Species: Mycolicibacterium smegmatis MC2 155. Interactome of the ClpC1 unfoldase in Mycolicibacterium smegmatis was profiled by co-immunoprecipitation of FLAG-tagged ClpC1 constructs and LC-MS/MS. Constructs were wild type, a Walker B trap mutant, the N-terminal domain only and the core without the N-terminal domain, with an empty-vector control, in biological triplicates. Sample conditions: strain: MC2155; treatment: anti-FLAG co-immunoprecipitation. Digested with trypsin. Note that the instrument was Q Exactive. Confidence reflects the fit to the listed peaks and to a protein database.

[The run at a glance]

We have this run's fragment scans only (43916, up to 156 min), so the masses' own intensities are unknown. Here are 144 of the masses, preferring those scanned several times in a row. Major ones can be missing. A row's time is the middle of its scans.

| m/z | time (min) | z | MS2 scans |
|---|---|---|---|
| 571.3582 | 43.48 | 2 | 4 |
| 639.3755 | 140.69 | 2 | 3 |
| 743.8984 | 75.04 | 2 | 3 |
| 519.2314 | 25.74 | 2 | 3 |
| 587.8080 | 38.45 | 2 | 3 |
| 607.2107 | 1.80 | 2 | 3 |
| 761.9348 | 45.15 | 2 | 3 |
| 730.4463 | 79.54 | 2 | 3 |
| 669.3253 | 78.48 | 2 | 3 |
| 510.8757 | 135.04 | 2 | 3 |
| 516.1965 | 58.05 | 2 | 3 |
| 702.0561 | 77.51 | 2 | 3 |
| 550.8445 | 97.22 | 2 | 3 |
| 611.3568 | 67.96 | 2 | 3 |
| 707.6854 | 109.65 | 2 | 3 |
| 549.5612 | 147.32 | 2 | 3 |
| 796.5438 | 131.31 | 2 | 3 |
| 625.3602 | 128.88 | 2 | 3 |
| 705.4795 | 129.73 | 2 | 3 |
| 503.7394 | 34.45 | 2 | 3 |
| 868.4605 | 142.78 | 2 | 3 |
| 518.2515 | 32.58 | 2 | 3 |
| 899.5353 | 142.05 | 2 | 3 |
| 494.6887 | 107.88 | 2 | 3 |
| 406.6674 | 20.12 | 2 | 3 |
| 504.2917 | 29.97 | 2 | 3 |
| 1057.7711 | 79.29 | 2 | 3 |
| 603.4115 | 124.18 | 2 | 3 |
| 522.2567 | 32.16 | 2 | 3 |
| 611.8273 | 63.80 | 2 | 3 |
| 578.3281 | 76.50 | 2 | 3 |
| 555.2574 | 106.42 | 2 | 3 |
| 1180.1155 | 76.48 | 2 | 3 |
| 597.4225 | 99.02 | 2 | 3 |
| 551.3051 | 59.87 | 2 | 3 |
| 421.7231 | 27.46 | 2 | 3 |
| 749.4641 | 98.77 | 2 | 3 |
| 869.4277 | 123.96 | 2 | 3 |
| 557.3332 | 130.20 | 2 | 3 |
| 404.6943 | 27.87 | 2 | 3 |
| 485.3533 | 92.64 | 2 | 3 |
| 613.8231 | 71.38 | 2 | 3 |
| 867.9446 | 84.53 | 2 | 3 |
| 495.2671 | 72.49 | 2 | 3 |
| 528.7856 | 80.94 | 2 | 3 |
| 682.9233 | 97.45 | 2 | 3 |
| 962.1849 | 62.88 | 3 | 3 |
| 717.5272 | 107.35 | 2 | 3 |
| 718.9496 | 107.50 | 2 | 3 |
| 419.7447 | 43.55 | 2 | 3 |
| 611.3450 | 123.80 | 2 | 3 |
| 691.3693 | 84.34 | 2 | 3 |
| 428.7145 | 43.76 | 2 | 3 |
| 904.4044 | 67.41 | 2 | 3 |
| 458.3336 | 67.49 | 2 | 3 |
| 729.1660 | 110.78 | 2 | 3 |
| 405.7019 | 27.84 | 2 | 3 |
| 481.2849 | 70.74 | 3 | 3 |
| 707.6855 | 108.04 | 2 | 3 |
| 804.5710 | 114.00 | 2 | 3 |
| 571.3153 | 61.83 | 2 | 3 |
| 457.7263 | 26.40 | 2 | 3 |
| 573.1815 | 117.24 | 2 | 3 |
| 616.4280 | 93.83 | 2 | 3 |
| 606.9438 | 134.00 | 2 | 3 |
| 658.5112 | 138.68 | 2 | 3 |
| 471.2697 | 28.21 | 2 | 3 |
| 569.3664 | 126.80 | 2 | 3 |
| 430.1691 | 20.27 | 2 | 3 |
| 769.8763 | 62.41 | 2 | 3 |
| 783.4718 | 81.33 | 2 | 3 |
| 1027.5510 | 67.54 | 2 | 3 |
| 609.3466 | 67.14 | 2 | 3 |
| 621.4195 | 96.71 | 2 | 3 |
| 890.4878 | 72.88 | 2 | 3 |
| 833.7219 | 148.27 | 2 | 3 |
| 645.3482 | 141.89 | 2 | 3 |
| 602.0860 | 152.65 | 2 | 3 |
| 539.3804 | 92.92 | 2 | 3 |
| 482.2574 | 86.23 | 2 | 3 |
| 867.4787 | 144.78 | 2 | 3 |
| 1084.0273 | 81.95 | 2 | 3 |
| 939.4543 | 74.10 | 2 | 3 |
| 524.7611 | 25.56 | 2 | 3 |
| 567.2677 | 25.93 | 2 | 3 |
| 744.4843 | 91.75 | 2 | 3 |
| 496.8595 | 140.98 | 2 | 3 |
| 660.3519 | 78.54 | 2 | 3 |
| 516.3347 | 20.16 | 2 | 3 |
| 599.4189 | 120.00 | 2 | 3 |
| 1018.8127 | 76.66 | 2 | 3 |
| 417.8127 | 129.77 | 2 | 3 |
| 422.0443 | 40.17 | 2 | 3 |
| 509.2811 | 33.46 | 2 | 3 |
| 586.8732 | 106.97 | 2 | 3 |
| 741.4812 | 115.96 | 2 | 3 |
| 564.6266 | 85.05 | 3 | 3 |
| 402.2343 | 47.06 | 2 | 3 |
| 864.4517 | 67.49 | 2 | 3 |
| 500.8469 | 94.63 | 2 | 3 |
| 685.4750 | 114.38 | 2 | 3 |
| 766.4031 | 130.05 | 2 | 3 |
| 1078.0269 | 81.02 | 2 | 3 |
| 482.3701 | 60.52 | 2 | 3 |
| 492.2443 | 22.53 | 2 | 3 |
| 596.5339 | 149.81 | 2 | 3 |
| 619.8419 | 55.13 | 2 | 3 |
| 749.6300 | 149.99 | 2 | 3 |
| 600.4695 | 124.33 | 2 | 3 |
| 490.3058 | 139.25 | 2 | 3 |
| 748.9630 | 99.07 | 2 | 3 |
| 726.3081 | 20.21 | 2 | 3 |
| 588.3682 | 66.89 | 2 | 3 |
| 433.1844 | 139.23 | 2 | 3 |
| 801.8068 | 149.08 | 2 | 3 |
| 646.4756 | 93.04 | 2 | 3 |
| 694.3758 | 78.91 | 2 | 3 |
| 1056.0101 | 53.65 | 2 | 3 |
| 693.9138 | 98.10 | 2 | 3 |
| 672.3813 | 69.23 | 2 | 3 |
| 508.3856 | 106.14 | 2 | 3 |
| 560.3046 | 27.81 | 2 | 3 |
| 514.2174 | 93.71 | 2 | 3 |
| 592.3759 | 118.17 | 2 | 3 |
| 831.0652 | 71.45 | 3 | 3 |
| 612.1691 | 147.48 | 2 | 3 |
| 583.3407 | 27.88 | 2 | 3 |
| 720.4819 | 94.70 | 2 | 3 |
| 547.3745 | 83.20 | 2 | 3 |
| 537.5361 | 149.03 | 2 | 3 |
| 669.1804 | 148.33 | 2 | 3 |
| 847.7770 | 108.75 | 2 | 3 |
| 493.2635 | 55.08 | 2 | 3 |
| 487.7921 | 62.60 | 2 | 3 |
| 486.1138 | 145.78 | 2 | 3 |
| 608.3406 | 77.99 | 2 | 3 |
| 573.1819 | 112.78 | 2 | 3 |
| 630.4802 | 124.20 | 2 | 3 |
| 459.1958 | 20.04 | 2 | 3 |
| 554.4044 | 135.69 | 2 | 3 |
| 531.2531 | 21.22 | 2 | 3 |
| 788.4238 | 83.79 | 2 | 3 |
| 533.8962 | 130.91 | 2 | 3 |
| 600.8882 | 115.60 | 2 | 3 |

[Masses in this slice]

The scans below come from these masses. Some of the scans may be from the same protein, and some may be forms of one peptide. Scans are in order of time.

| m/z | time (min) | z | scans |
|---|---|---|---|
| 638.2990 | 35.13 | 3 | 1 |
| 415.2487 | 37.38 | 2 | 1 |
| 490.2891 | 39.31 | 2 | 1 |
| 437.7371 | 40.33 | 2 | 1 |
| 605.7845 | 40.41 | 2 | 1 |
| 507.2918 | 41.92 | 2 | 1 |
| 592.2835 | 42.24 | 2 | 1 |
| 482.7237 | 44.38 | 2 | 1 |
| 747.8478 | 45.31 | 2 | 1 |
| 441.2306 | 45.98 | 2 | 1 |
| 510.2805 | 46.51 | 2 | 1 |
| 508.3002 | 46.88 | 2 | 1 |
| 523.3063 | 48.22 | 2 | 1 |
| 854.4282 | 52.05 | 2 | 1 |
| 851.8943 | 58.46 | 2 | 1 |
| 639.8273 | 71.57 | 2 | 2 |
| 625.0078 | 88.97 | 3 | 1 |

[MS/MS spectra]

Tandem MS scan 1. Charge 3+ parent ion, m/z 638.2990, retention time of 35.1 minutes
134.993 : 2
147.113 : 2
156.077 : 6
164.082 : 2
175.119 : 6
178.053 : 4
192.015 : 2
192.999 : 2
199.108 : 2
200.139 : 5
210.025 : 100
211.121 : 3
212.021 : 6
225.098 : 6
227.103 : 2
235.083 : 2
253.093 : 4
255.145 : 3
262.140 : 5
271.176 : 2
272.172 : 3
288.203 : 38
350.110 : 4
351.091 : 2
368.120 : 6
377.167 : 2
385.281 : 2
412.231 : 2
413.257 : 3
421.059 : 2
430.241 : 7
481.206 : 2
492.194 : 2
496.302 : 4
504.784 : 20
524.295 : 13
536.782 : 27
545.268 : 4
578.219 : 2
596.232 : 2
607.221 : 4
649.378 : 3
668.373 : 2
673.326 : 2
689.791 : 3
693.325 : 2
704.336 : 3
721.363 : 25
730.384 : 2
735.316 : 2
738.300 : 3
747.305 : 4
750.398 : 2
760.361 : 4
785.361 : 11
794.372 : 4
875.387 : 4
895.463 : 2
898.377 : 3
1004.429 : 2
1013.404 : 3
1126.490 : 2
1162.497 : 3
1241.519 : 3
First choice: ARPAQPESAEDSQDSAPR at M+1
Estimated confidence: highly likely, 90%
Protein: Tetratricopeptide TPR_4 (MSMEI_3665, I7G3J3)
Assignments: b5 = 524.295 | y4 = 430.241 | y1 = 175.119 | y8 = 875.387 | y5 = 545.268 | y7 = 760.361 | a5 = 496.302 | y2 = 272.172 | y2-NH3 = 255.145 | b2-NH3 = 211.121 | y11 = 1162.497 | y9 = 1004.429 | y6 = 673.326 | y4-H2O = 412.231

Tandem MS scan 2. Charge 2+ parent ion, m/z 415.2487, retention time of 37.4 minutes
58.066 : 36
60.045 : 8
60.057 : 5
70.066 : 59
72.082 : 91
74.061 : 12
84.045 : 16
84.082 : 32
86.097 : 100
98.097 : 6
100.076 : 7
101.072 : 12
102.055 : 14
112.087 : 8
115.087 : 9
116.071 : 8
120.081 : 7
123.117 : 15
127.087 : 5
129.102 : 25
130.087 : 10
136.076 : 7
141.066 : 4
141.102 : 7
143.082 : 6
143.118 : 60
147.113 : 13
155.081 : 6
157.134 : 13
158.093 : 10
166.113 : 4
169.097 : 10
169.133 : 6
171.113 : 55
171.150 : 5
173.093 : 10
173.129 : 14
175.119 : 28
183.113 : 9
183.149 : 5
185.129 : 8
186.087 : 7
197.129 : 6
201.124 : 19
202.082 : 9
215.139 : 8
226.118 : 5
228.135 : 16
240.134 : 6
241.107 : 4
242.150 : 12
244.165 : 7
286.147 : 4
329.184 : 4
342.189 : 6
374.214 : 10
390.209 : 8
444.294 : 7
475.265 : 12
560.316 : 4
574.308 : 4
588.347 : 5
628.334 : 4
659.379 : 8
First choice: VAALTAAGR
Estimated confidence: almost certain, 99%
Protein: Bifunctional protein FolD (folD, A0QSY5)
Assignments: immonium L/I = 86.097 | immonium V = 72.082 | a2 = 143.118 | b2 = 171.113 | y1 = 175.119 | int. AL-CO = 157.134 | immonium T = 74.061 | y5 = 475.265 | b3 = 242.150 | y4 = 374.214 | int. TA = 173.093 | y1-NH3 = 158.093 | int. AA-CO = 115.087 | immonium R-NH3 = 112.087 | int. LT = 215.139 | int. AL = 185.129 | y7 = 659.379 | int. AA = 143.082 | int. LT-H2O = 197.129 | int. TA-H2O = 155.081 | y6 = 588.347 | y3-NH3 = 286.147

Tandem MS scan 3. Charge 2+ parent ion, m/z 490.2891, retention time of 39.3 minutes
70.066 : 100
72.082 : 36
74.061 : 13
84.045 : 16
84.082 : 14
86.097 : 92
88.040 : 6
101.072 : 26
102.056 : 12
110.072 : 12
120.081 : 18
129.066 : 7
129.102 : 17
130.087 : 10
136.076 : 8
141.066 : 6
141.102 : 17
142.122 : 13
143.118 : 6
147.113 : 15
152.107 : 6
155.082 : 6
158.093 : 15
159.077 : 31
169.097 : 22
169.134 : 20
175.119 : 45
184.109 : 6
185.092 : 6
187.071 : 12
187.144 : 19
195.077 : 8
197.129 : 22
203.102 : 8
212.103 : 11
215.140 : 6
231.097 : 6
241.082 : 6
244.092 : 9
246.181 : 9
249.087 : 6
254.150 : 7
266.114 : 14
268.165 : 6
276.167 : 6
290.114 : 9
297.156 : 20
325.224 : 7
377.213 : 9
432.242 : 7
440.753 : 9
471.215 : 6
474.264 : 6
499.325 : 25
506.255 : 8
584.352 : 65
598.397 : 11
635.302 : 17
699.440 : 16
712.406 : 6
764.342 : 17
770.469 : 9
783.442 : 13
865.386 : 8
First choice: VPAQPGLAAR
Estimated confidence: almost certain, 99%
Protein: Integral membrane indolylacetylinositol arabinosyltransferase EmbA (embA, I7GFQ4)
Assignments: immonium P = 70.066 | immonium L/I = 86.097 | y6 = 584.352 | y1 = 175.119 | immonium V = 72.082 | immonium Q = 101.072 | b2 = 197.129 | int. PA = 169.097 | int. PAQ = 297.156 | a2 = 169.134 | int. PA-CO = 141.102 | immonium Q-NH3 = 84.045 | y1-NH3 = 158.093 | y8 = 783.442 | y9²⁺ = 440.753 | y9-NH3²⁺ = 432.242 | int. PG = 155.082 | b3 = 268.165 | y7 = 712.406
Probable co-eluting peptide: LTEEETTR, charge 2, m/z 489.74; its peaks: b2 = 215.140 | y2 = 276.167 | y3 = 377.213 | y4 = 506.255 | y5 = 635.302 | y6 = 764.342 | y7 = 865.386

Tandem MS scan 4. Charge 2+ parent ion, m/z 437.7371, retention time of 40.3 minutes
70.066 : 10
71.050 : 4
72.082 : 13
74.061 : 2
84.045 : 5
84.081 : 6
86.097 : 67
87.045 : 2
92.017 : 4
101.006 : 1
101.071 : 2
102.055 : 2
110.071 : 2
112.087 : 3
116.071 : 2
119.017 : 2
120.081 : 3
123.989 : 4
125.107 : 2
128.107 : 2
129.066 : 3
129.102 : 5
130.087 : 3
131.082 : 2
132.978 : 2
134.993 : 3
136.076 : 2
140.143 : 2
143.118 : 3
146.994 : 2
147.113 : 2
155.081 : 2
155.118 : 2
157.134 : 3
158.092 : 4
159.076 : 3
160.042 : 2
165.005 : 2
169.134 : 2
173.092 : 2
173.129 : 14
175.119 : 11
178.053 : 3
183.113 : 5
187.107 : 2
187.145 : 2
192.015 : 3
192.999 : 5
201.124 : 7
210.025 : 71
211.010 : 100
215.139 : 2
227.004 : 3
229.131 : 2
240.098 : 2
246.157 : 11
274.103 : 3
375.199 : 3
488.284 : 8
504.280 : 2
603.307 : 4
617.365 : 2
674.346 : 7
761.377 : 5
First choice: LSADIEAR
Estimated confidence: almost certain, 99%
Protein: Tetratricopeptide TPR_4 (MSMEI_3665, I7G3J3)
Assignments: immonium L/I = 86.097 | a2 = 173.129 | y1 = 175.119 | y2 = 246.157 | y4 = 488.284 | b2 = 201.124 | y6 = 674.346 | immonium E-H2O = 84.045 | b2-H2O = 183.113 | y7 = 761.377 | y5 = 603.307 | y1-NH3 = 158.092 | immonium R-NH3 = 112.087 | int. SAD = 274.103 | y3 = 375.199 | immonium E = 102.055 | y2-NH3 = 229.131

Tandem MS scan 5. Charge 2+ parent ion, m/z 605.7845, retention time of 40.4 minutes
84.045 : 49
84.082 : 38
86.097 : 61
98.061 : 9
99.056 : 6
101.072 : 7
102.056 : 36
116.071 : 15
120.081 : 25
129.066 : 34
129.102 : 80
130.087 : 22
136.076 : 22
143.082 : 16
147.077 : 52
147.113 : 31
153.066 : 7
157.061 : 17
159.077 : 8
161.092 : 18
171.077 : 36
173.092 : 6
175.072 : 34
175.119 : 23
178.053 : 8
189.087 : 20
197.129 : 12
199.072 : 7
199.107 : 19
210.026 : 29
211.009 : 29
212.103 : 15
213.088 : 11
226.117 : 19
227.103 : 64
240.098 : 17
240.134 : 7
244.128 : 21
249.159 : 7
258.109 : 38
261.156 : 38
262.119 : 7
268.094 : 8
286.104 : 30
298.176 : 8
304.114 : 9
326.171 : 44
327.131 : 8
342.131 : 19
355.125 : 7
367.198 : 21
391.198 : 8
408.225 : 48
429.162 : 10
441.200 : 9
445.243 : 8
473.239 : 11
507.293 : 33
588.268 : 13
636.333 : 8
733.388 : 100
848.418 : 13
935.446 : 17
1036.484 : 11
First choice: SSTSDPEVFNK
Estimated confidence: almost certain, 99%
Protein: Bacterial extracellular solute-binding protein, family protein 5 (MSMEG_4999, A0R261)
Assignments: y6 = 733.388 | y1-H2O = 129.102 | a2 = 147.077 | immonium E-H2O = 84.045 | y3 = 408.225 | int. PEV = 326.171 | y2 = 261.156 | immonium K-NH3 = 84.082 | b3-H2O = 258.109 | immonium E = 102.056 | b2 = 175.072 | y4 = 507.293 | y1 = 147.113 | int. TSD-H2O = 286.104 | immonium F = 120.081 | y1-NH3 = 130.087 | y2-NH3 = 244.128 | y6²⁺ = 367.198 | int. DPE = 342.131 | y8 = 935.446 | b2-H2O = 157.061 | y7 = 848.418 | int. PEVF = 473.239 | int. SDPE = 429.162 | int. TSD = 304.114 | int. DPEV = 441.200 | y3-NH3 = 391.198 | y5 = 636.333

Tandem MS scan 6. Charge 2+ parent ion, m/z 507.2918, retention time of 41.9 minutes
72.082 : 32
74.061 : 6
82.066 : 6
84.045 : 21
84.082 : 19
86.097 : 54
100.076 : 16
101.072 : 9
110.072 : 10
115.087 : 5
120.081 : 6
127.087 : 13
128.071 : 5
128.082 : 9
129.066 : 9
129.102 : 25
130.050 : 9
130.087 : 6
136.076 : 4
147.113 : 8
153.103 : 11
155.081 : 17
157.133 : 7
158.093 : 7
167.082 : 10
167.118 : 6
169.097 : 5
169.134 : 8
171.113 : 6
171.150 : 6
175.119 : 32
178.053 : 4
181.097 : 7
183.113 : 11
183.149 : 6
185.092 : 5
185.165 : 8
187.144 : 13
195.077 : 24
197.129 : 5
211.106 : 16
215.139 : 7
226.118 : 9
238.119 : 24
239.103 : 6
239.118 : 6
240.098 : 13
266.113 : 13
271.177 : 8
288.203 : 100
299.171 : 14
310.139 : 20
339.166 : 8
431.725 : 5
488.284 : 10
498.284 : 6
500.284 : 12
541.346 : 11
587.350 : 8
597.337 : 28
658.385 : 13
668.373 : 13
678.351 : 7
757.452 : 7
First choice: QQVAVLAER
Estimated confidence: almost certain, 99%
Protein: DUF3090 domain-containing protein (MSMEI_4094, I7G4K0)
Assignments: immonium L/I = 86.097 | y1 = 175.119 | immonium V = 72.082 | immonium E-H2O = 84.045 | int. QVA = 299.171 | y6 = 658.385 | b2-NH3 = 240.098 | y4 = 488.284 | a1 = 101.072 | b3-NH3 = 339.166 | y5 = 587.350 | y1-NH3 = 158.093 | y7 = 757.452 | p-H2O²⁺ = 498.284 | b2-H2O = 239.118

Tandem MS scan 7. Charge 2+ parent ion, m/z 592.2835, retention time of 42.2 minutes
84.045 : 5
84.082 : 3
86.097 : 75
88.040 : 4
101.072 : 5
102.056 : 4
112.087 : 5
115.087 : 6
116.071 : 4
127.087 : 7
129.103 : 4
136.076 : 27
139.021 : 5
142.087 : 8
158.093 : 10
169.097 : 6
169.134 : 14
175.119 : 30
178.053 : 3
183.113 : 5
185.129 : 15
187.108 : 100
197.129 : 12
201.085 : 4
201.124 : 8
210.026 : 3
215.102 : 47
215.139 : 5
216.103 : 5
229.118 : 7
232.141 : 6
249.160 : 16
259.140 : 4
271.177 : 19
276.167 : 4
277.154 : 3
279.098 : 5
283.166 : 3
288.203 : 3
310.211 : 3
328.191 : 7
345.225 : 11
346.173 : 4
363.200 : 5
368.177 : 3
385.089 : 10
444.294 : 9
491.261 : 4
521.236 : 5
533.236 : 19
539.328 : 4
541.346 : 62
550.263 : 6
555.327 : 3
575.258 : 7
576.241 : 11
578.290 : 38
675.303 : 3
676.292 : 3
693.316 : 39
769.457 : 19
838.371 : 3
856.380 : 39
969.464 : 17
First choice: DVLYDSQSTR
Estimated confidence: almost certain, 99%
Protein: Bacterial extracellular solute-binding protein, family protein 5 (MSMEG_4999, A0R261)
Assignments: a2 = 187.108 | immonium L/I = 86.097 | b2 = 215.102 | b6 = 693.316 | y7 = 856.380 | y5 = 578.290 | y1 = 175.119 | immonium Y = 136.076 | y8 = 969.464 | int. LY-CO = 249.160 | y1-NH3 = 158.093 | b3 = 328.191 | immonium R-NH3 = 112.087 | int. YD = 279.098 | immonium Q-NH3 = 84.045 | immonium Q = 101.072 | y3 = 363.200 | y3-NH3 = 346.173 | y4 = 491.261 | y2 = 276.167 | a1 = 88.040 | y2-NH3 = 259.140 | y6-NH3 = 676.292 | int. LY = 277.154 | y7-H2O = 838.371 | b6-H2O = 675.303

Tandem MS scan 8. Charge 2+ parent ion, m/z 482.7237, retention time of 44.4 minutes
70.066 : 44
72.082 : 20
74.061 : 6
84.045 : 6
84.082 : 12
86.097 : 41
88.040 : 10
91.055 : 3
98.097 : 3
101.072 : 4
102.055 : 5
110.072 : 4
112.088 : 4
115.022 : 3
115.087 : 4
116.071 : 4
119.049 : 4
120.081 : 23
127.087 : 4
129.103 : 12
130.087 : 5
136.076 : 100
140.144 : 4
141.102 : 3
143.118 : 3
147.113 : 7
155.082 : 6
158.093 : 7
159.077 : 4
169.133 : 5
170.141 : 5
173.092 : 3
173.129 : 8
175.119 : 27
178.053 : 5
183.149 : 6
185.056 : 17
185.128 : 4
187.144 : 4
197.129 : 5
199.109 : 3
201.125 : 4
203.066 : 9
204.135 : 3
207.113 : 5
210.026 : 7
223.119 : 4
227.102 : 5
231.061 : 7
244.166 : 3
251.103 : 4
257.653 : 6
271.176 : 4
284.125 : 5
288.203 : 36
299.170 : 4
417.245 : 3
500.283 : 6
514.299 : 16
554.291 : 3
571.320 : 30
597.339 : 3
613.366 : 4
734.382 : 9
First choice: DDYGPELR
Estimated confidence: almost certain, 99%
Protein: UTP--glucose-1-phosphate uridylyltransferase (galU, I7G7R7)
Assignments: immonium Y = 136.076 | immonium P = 70.066 | immonium L/I = 86.097 | y2 = 288.203 | y5 = 571.320 | y1 = 175.119 | y4 = 514.299 | a1 = 88.040 | a2 = 203.066 | y6 = 734.382 | y1-NH3 = 158.093 | b2 = 231.061 | y4²⁺ = 257.653 | int. GP = 155.082 | immonium E-H2O = 84.045 | int. GPE = 284.125 | immonium E = 102.055 | int. PE = 227.102 | y2-NH3 = 271.176 | int. GP-CO = 127.087 | immonium R-NH3 = 112.088 | int. PE-CO = 199.109 | y3 = 417.245 | y5-NH3 = 554.291

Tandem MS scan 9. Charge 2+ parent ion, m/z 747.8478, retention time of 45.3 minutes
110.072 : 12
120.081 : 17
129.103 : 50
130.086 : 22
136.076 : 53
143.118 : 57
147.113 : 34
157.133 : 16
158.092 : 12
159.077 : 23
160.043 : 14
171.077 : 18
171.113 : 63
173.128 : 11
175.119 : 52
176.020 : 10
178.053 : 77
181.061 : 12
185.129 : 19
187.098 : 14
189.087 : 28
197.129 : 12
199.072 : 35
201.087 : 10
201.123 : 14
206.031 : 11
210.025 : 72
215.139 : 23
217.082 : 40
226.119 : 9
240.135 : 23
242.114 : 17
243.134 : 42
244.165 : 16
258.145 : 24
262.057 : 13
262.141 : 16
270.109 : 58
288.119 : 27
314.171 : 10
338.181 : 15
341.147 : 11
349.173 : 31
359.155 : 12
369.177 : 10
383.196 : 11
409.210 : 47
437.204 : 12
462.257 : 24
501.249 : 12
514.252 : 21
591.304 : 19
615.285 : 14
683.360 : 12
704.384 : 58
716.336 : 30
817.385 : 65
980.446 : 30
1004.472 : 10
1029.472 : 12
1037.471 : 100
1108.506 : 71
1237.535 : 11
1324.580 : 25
First choice: VASEAGYTTNYYR
Estimated confidence: almost certain, 99%
Protein: Integral membrane indolylacetylinositol arabinosyltransferase EmbA (embA, I7GFQ4)
Assignments: y8 = 1037.471 | y9 = 1108.506 | y6 = 817.385 | b2 = 171.113 | int. ASE-H2O = 270.109 | a2 = 143.118 | immonium Y = 136.076 | y1 = 175.119 | y5 = 716.336 | y7 = 980.446 | int. ASE = 288.119 | y11 = 1324.580 | b3 = 258.145 | b3-H2O = 240.135 | y2 = 338.181 | y4 = 615.285 | int. ASEA = 359.155 | y1-NH3 = 158.092 | y3 = 501.249 | y10 = 1237.535 | b4-H2O = 369.177

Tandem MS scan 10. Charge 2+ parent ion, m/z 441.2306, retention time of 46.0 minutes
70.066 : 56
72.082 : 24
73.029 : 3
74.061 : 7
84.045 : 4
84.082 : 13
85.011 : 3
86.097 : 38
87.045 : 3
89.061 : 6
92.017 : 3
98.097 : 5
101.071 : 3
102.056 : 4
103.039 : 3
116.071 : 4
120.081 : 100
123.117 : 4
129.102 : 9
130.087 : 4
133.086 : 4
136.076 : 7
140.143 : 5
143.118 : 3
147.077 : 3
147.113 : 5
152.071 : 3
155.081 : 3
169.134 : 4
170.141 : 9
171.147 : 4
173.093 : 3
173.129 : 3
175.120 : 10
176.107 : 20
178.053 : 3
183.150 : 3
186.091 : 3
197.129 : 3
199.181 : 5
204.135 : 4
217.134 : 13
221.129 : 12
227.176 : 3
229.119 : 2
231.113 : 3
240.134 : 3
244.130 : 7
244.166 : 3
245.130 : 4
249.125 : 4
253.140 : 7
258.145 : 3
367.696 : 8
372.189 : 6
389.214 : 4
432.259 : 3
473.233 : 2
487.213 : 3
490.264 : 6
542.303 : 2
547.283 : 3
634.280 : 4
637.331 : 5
First choice: FPFTANGK
Estimated confidence: almost certain, 99%
Protein: Dihydrolipoyl dehydrogenase (lpd, I7FX95)
Assignments: immonium F = 120.081 | immonium P = 70.066 | immonium K-NH3 = 84.082 | a2 = 217.134 | int. FT-CO = 221.129 | y1-H2O = 129.102 | y7²⁺ = 367.696 | immonium T = 74.061 | y5 = 490.264 | y4-NH3 = 372.189 | y6 = 637.331 | y1 = 147.113 | y1-NH3 = 130.087 | b2 = 245.130 | int. FT = 249.125 | y4 = 389.214 | y2 = 204.135 | int. TA = 173.093 | int. FT-H2O = 231.113 | int. TA-H2O = 155.081 | y5-NH3 = 473.233

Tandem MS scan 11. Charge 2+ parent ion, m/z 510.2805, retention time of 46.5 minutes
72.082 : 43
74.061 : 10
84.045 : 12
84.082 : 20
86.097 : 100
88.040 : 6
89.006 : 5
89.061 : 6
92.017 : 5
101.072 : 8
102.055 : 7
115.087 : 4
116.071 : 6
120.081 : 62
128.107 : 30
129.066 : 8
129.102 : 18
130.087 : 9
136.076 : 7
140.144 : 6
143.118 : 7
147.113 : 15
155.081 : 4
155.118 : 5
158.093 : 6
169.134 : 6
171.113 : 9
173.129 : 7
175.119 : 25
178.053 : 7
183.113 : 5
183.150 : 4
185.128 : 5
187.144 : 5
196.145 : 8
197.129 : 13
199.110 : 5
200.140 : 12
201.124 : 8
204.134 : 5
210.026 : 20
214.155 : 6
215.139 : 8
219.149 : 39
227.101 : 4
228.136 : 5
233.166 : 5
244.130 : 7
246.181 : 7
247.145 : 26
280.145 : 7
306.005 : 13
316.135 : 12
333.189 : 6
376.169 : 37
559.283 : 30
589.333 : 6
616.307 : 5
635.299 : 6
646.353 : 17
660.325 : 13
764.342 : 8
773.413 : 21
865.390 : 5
First choice: VFLTPESAR
Estimated confidence: almost certain, 99%
Protein: DUF3090 domain-containing protein (MSMEI_4094, I7G4K0)
Assignments: immonium L/I = 86.097 | immonium F = 120.081 | immonium V = 72.082 | a2 = 219.149 | y5 = 559.283 | b2 = 247.145 | y1 = 175.119 | y7 = 773.413 | y6 = 660.325 | int. LT-H2O = 197.129 | immonium E-H2O = 84.045 | immonium T = 74.061 | int. LT = 215.139 | immonium E = 102.055 | y5²⁺ = 280.145 | y1-NH3 = 158.093 | y3 = 333.189 | int. LT-CO = 187.144 | int. PE = 227.101

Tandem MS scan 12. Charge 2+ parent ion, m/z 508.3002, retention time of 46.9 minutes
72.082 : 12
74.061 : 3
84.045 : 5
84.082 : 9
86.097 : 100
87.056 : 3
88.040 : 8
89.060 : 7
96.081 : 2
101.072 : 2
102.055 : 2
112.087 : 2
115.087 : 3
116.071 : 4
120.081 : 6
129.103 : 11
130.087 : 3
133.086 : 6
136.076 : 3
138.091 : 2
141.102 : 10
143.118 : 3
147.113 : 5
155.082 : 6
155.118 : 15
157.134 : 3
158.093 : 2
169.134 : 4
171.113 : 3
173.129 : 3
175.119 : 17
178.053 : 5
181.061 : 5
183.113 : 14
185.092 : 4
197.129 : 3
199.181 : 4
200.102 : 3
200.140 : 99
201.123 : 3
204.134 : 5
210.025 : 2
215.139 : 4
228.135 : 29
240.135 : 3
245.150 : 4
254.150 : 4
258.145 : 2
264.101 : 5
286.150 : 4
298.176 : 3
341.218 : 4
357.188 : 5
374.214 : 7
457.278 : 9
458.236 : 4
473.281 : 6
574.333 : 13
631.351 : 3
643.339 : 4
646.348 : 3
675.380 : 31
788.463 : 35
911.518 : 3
First choice: NIITTVAQR
Estimated confidence: almost certain, 99%
Protein: Bacterial extracellular solute-binding protein, family protein 5 (MSMEG_4999, A0R261)
Assignments: immonium L/I = 86.097 | a2 = 200.140 | y7 = 788.463 | y6 = 675.380 | b2 = 228.135 | y1 = 175.119 | int. TV-H2O = 183.113 | y5 = 574.333 | immonium V = 72.082 | y3 = 374.214 | y4 = 473.281 | immonium Q-NH3 = 84.045 | y3-NH3 = 357.188 | b3 = 341.218 | y2-NH3 = 286.150 | int. IT = 215.139 | int. AQ = 200.102 | int. VA = 171.113 | int. IT-H2O = 197.129 | immonium T = 74.061 | a1 = 87.056 | int. TV = 201.123 | int. VA-CO = 143.118 | int. TV-CO = 173.129 | y1-NH3 = 158.093 | immonium Q = 101.072 | immonium R-NH3 = 112.087

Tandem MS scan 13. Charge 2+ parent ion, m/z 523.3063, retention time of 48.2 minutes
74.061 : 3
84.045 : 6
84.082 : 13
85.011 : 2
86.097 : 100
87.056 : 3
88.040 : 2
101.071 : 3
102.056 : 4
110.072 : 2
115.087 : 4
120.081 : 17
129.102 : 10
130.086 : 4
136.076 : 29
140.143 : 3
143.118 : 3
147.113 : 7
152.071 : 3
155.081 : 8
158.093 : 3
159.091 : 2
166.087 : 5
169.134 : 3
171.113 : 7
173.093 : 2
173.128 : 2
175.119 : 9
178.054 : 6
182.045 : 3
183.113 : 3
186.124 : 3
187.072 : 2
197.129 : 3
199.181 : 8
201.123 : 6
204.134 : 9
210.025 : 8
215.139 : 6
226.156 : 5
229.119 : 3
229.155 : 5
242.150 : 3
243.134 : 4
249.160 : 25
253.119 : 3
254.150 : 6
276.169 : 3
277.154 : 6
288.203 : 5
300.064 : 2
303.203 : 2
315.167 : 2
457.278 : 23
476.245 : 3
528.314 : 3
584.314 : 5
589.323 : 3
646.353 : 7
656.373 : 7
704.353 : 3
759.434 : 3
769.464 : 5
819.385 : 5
First choice: IYLGAAPGVGK
Estimated confidence: almost certain, 99%
Protein: histidine kinase (kdpD, I7FK16)
Assignments: immonium L/I = 86.097 | immonium Y = 136.076 | a2 = 249.160 | y5 = 457.278 | immonium K-NH3 = 84.082 | y1-H2O = 129.102 | y2 = 204.134 | int. PG = 155.081 | int. LG = 171.113 | y1 = 147.113 | y8 = 656.373 | b2 = 277.154 | int. PGV = 254.150 | y9 = 769.464 | y1-NH3 = 130.086 | int. LGA = 242.150 | int. LG-CO = 143.118 | y2-H2O = 186.124 | y6 = 528.314 | y3 = 303.203

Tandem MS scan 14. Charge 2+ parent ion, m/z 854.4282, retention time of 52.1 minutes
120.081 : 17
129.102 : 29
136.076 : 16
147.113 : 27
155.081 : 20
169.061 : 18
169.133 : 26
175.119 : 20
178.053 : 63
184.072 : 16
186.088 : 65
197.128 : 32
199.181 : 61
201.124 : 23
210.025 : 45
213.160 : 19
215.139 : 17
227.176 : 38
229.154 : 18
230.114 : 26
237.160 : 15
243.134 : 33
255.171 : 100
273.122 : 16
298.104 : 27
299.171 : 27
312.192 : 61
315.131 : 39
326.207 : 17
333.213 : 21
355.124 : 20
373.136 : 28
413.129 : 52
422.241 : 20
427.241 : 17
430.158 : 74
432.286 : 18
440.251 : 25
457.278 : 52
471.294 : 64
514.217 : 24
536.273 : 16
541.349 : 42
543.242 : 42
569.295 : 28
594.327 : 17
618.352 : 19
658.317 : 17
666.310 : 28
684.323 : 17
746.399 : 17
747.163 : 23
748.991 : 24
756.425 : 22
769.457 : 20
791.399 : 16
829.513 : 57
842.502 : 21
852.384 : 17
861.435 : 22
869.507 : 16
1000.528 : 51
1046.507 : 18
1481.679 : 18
First choice: IISGQYNADQGEVSVK
Estimated confidence: highly likely, 90%
Protein: Ribose transport ATP-binding protein RbsA (MSMEG_3602, A0QYB7)
Assignments: a2 = 199.181 | b2 = 227.176 | y1-H2O = 129.102 | y1 = 147.113 | y8 = 861.435 | y3 = 333.213 | y6 = 618.352 | y2-NH3 = 229.154 | y4 = 432.286 | y10 = 1046.507 | y14 = 1481.679 | y7 = 746.399 | immonium Y = 136.076

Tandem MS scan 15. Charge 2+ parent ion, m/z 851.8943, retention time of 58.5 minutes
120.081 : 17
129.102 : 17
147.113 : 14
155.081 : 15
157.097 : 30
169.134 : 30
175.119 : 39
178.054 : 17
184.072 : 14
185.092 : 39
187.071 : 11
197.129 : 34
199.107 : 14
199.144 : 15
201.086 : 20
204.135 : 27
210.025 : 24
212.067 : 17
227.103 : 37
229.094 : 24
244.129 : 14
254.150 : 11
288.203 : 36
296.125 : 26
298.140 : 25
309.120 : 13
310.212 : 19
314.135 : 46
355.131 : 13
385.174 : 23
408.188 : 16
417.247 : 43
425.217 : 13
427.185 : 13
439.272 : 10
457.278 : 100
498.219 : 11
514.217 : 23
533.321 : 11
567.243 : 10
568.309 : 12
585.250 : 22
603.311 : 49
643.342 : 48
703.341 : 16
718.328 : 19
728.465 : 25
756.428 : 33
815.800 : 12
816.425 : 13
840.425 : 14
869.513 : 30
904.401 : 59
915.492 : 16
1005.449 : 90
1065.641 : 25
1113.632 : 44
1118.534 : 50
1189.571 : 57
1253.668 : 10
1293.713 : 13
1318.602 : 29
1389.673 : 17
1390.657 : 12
First choice: SPEAEALTGEDADELR
Estimated confidence: almost certain, 99%
Protein: Tetratricopeptide TPR_4 (MSMEI_3665, I7G3J3)
Assignments: y9 = 1005.449 | y8 = 904.401 | y11 = 1189.571 | y10 = 1118.534 | y5 = 603.311 | b3 = 314.135 | y3 = 417.247 | y1 = 175.119 | b2 = 185.092 | int. PE = 227.103 | y2 = 288.203 | a2 = 157.097 | y12 = 1318.602 | b3-H2O = 296.125 | int. PEA = 298.140 | b5 = 514.217 | b4 = 385.174 | b6 = 585.250 | int. EA = 201.086 | int. PE-CO = 199.107 | int. PEAE = 427.185 | int. PEAEA = 498.219 | int. GE = 187.071 | b6-H2O = 567.243

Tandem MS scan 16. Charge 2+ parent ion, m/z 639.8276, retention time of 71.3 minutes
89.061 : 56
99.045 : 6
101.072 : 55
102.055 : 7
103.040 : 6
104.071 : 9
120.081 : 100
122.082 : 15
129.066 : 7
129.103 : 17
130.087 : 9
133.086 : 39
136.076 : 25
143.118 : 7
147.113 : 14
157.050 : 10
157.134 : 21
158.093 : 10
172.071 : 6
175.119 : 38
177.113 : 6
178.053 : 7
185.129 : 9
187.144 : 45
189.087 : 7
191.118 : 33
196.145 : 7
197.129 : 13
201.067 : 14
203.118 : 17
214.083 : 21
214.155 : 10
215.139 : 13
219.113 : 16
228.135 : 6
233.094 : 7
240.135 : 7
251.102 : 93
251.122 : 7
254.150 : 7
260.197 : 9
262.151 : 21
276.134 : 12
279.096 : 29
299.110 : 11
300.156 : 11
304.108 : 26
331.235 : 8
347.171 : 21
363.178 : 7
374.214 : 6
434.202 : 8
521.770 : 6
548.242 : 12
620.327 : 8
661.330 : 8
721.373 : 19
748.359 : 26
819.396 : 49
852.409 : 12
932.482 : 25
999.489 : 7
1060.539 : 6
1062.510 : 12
First choice: AFQIASLNGSDR
Estimated confidence: almost certain, 99%
Protein: Bacterial extracellular solute-binding protein, family protein 5 (MSMEG_4999, A0R261)
Assignments: immonium F = 120.081 | immonium Q = 101.072 | y8 = 819.396 | y1 = 175.119 | a2 = 191.118 | y7 = 748.359 | y9 = 932.482 | b3 = 347.171 | b2 = 219.113 | y5 = 548.242 | y1-NH3 = 158.093 | y6 = 661.330 | y4 = 434.202 | y10-H2O²⁺ = 521.770 | y10 = 1060.539

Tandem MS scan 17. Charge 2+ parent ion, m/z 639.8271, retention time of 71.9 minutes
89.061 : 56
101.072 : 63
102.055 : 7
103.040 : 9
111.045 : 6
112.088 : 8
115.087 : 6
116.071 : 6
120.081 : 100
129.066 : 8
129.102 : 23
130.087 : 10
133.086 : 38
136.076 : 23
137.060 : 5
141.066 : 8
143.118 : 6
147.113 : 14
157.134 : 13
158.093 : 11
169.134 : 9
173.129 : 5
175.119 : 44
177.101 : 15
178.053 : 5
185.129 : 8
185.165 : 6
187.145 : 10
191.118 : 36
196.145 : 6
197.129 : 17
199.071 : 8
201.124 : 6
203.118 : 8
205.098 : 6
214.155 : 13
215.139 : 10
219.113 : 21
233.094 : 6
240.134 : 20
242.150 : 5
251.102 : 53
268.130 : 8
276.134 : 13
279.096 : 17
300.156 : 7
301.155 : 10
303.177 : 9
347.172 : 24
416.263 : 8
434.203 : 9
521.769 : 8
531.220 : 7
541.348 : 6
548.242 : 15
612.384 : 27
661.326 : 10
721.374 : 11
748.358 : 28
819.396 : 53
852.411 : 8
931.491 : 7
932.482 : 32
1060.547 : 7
Same precursor as scan 16. The peaks in common include scan 16's y1, y4, y5, y6, y7, y8, y9 and y10.
First choice: AFQIASLNGSDR
Estimated confidence: almost certain, 99%
Protein: Bacterial extracellular solute-binding protein, family protein 5 (MSMEG_4999, A0R261)
Assignments: immonium F = 120.081 | immonium Q = 101.072 | y8 = 819.396 | y1 = 175.119 | a2 = 191.118 | y9 = 932.482 | y7 = 748.358 | b3 = 347.172 | b2 = 219.113 | y5 = 548.242 | y1-NH3 = 158.093 | y6 = 661.326 | y4 = 434.203 | immonium R-NH3 = 112.088 | y10-H2O²⁺ = 521.769 | y10 = 1060.547 | y5-NH3 = 531.220

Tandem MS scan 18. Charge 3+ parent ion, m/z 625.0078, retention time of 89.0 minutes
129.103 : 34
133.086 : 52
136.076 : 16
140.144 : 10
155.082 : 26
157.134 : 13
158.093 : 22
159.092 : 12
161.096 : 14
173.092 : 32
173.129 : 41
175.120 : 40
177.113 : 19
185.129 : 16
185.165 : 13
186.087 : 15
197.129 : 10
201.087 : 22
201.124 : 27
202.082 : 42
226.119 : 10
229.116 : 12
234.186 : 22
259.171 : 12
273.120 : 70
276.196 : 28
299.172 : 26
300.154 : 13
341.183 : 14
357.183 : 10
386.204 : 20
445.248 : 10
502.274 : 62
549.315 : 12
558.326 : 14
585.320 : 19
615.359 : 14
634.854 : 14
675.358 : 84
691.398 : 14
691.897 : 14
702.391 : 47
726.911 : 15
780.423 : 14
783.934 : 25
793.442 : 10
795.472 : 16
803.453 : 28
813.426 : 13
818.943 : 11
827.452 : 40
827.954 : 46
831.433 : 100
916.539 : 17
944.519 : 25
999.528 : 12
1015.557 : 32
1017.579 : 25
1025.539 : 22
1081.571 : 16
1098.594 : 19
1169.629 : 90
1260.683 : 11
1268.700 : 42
First choice: AELDALGWTLKPGAQFR
Estimated confidence: almost certain, 99%
Protein: Bacterial extracellular solute-binding protein, family protein 5 (MSMEG_4999, A0R261)
Assignments: y6 = 675.358 | y15-H2O²⁺ = 827.954 | y1 = 175.120 | a2 = 173.092 | y7 = 803.453 | y9 = 1017.579 | b2 = 201.087 | y1-NH3 = 158.093 | y8 = 916.539 | y14²⁺ = 780.423 | int. LDA = 300.154 | immonium W = 159.092 | y11 = 1260.683 | int. PGA = 226.119

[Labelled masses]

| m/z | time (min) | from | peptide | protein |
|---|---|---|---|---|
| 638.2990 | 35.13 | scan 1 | ARPAQPESAEDSQDSAPR at M+1 | Tetratricopeptide TPR_4 (I7G3J3) |
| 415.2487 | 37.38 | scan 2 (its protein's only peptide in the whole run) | VAALTAAGR | folD (rests on one peptide) |
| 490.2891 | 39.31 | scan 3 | VPAQPGLAAR | embA |
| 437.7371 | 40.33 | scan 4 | LSADIEAR | Tetratricopeptide TPR_4 (I7G3J3) |
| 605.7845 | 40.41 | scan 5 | SSTSDPEVFNK | Bacterial extracellular solute-binding protein, family protein 5 (A0R261) |
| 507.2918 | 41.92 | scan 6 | QQVAVLAER | DUF3090 domain-containing protein (I7G4K0) |
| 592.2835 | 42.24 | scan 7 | DVLYDSQSTR | Bacterial extracellular solute-binding protein, family protein 5 (A0R261) |
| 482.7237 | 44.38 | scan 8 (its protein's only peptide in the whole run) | DDYGPELR | galU (rests on one peptide) |
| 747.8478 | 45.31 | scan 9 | VASEAGYTTNYYR | embA |
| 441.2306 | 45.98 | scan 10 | FPFTANGK | lpd |
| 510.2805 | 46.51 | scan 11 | VFLTPESAR | DUF3090 domain-containing protein (I7G4K0) |
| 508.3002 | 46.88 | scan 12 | NIITTVAQR | Bacterial extracellular solute-binding protein, family protein 5 (A0R261) |
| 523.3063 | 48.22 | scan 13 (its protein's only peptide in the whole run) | IYLGAAPGVGK | kdpD (rests on one peptide) |
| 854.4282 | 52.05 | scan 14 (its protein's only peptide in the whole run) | IISGQYNADQGEVSVK | Ribose transport ATP-binding protein RbsA (A0QYB7) (rests on one peptide) |
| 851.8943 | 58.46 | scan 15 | SPEAEALTGEDADELR | Tetratricopeptide TPR_4 (I7G3J3) |
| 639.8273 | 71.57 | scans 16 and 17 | AFQIASLNGSDR | Bacterial extracellular solute-binding protein, family protein 5 (A0R261) |
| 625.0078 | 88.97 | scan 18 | AELDALGWTLKPGAQFR | Bacterial extracellular solute-binding protein, family protein 5 (A0R261) |

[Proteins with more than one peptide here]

- Scans 1, 4 and 15: 3 peptides of Tetratricopeptide TPR_4 (MSMEI_3665, I7G3J3). These scans cover residues 97-122 and 234-249 of its 329 residues.
- Scans 3 and 9: 2 peptides of Integral membrane indolylacetylinositol arabinosyltransferase EmbA (embA, I7GFQ4). These scans cover residues 188-197 and 285-297 of its 1094 residues.
- Scans 5, 7, 12, 16, 17 and 18: 5 peptides of Bacterial extracellular solute-binding protein, family protein 5 (MSMEG_4999, A0R261). These scans cover residues 164-175, 213-223, 344-352, 389-405 and 416-425 of its 568 residues.
- Scans 6 and 11: 2 peptides of DUF3090 domain-containing protein (MSMEI_4094, I7G4K0). These scans cover residues 45-53 and 136-144 of its 195 residues.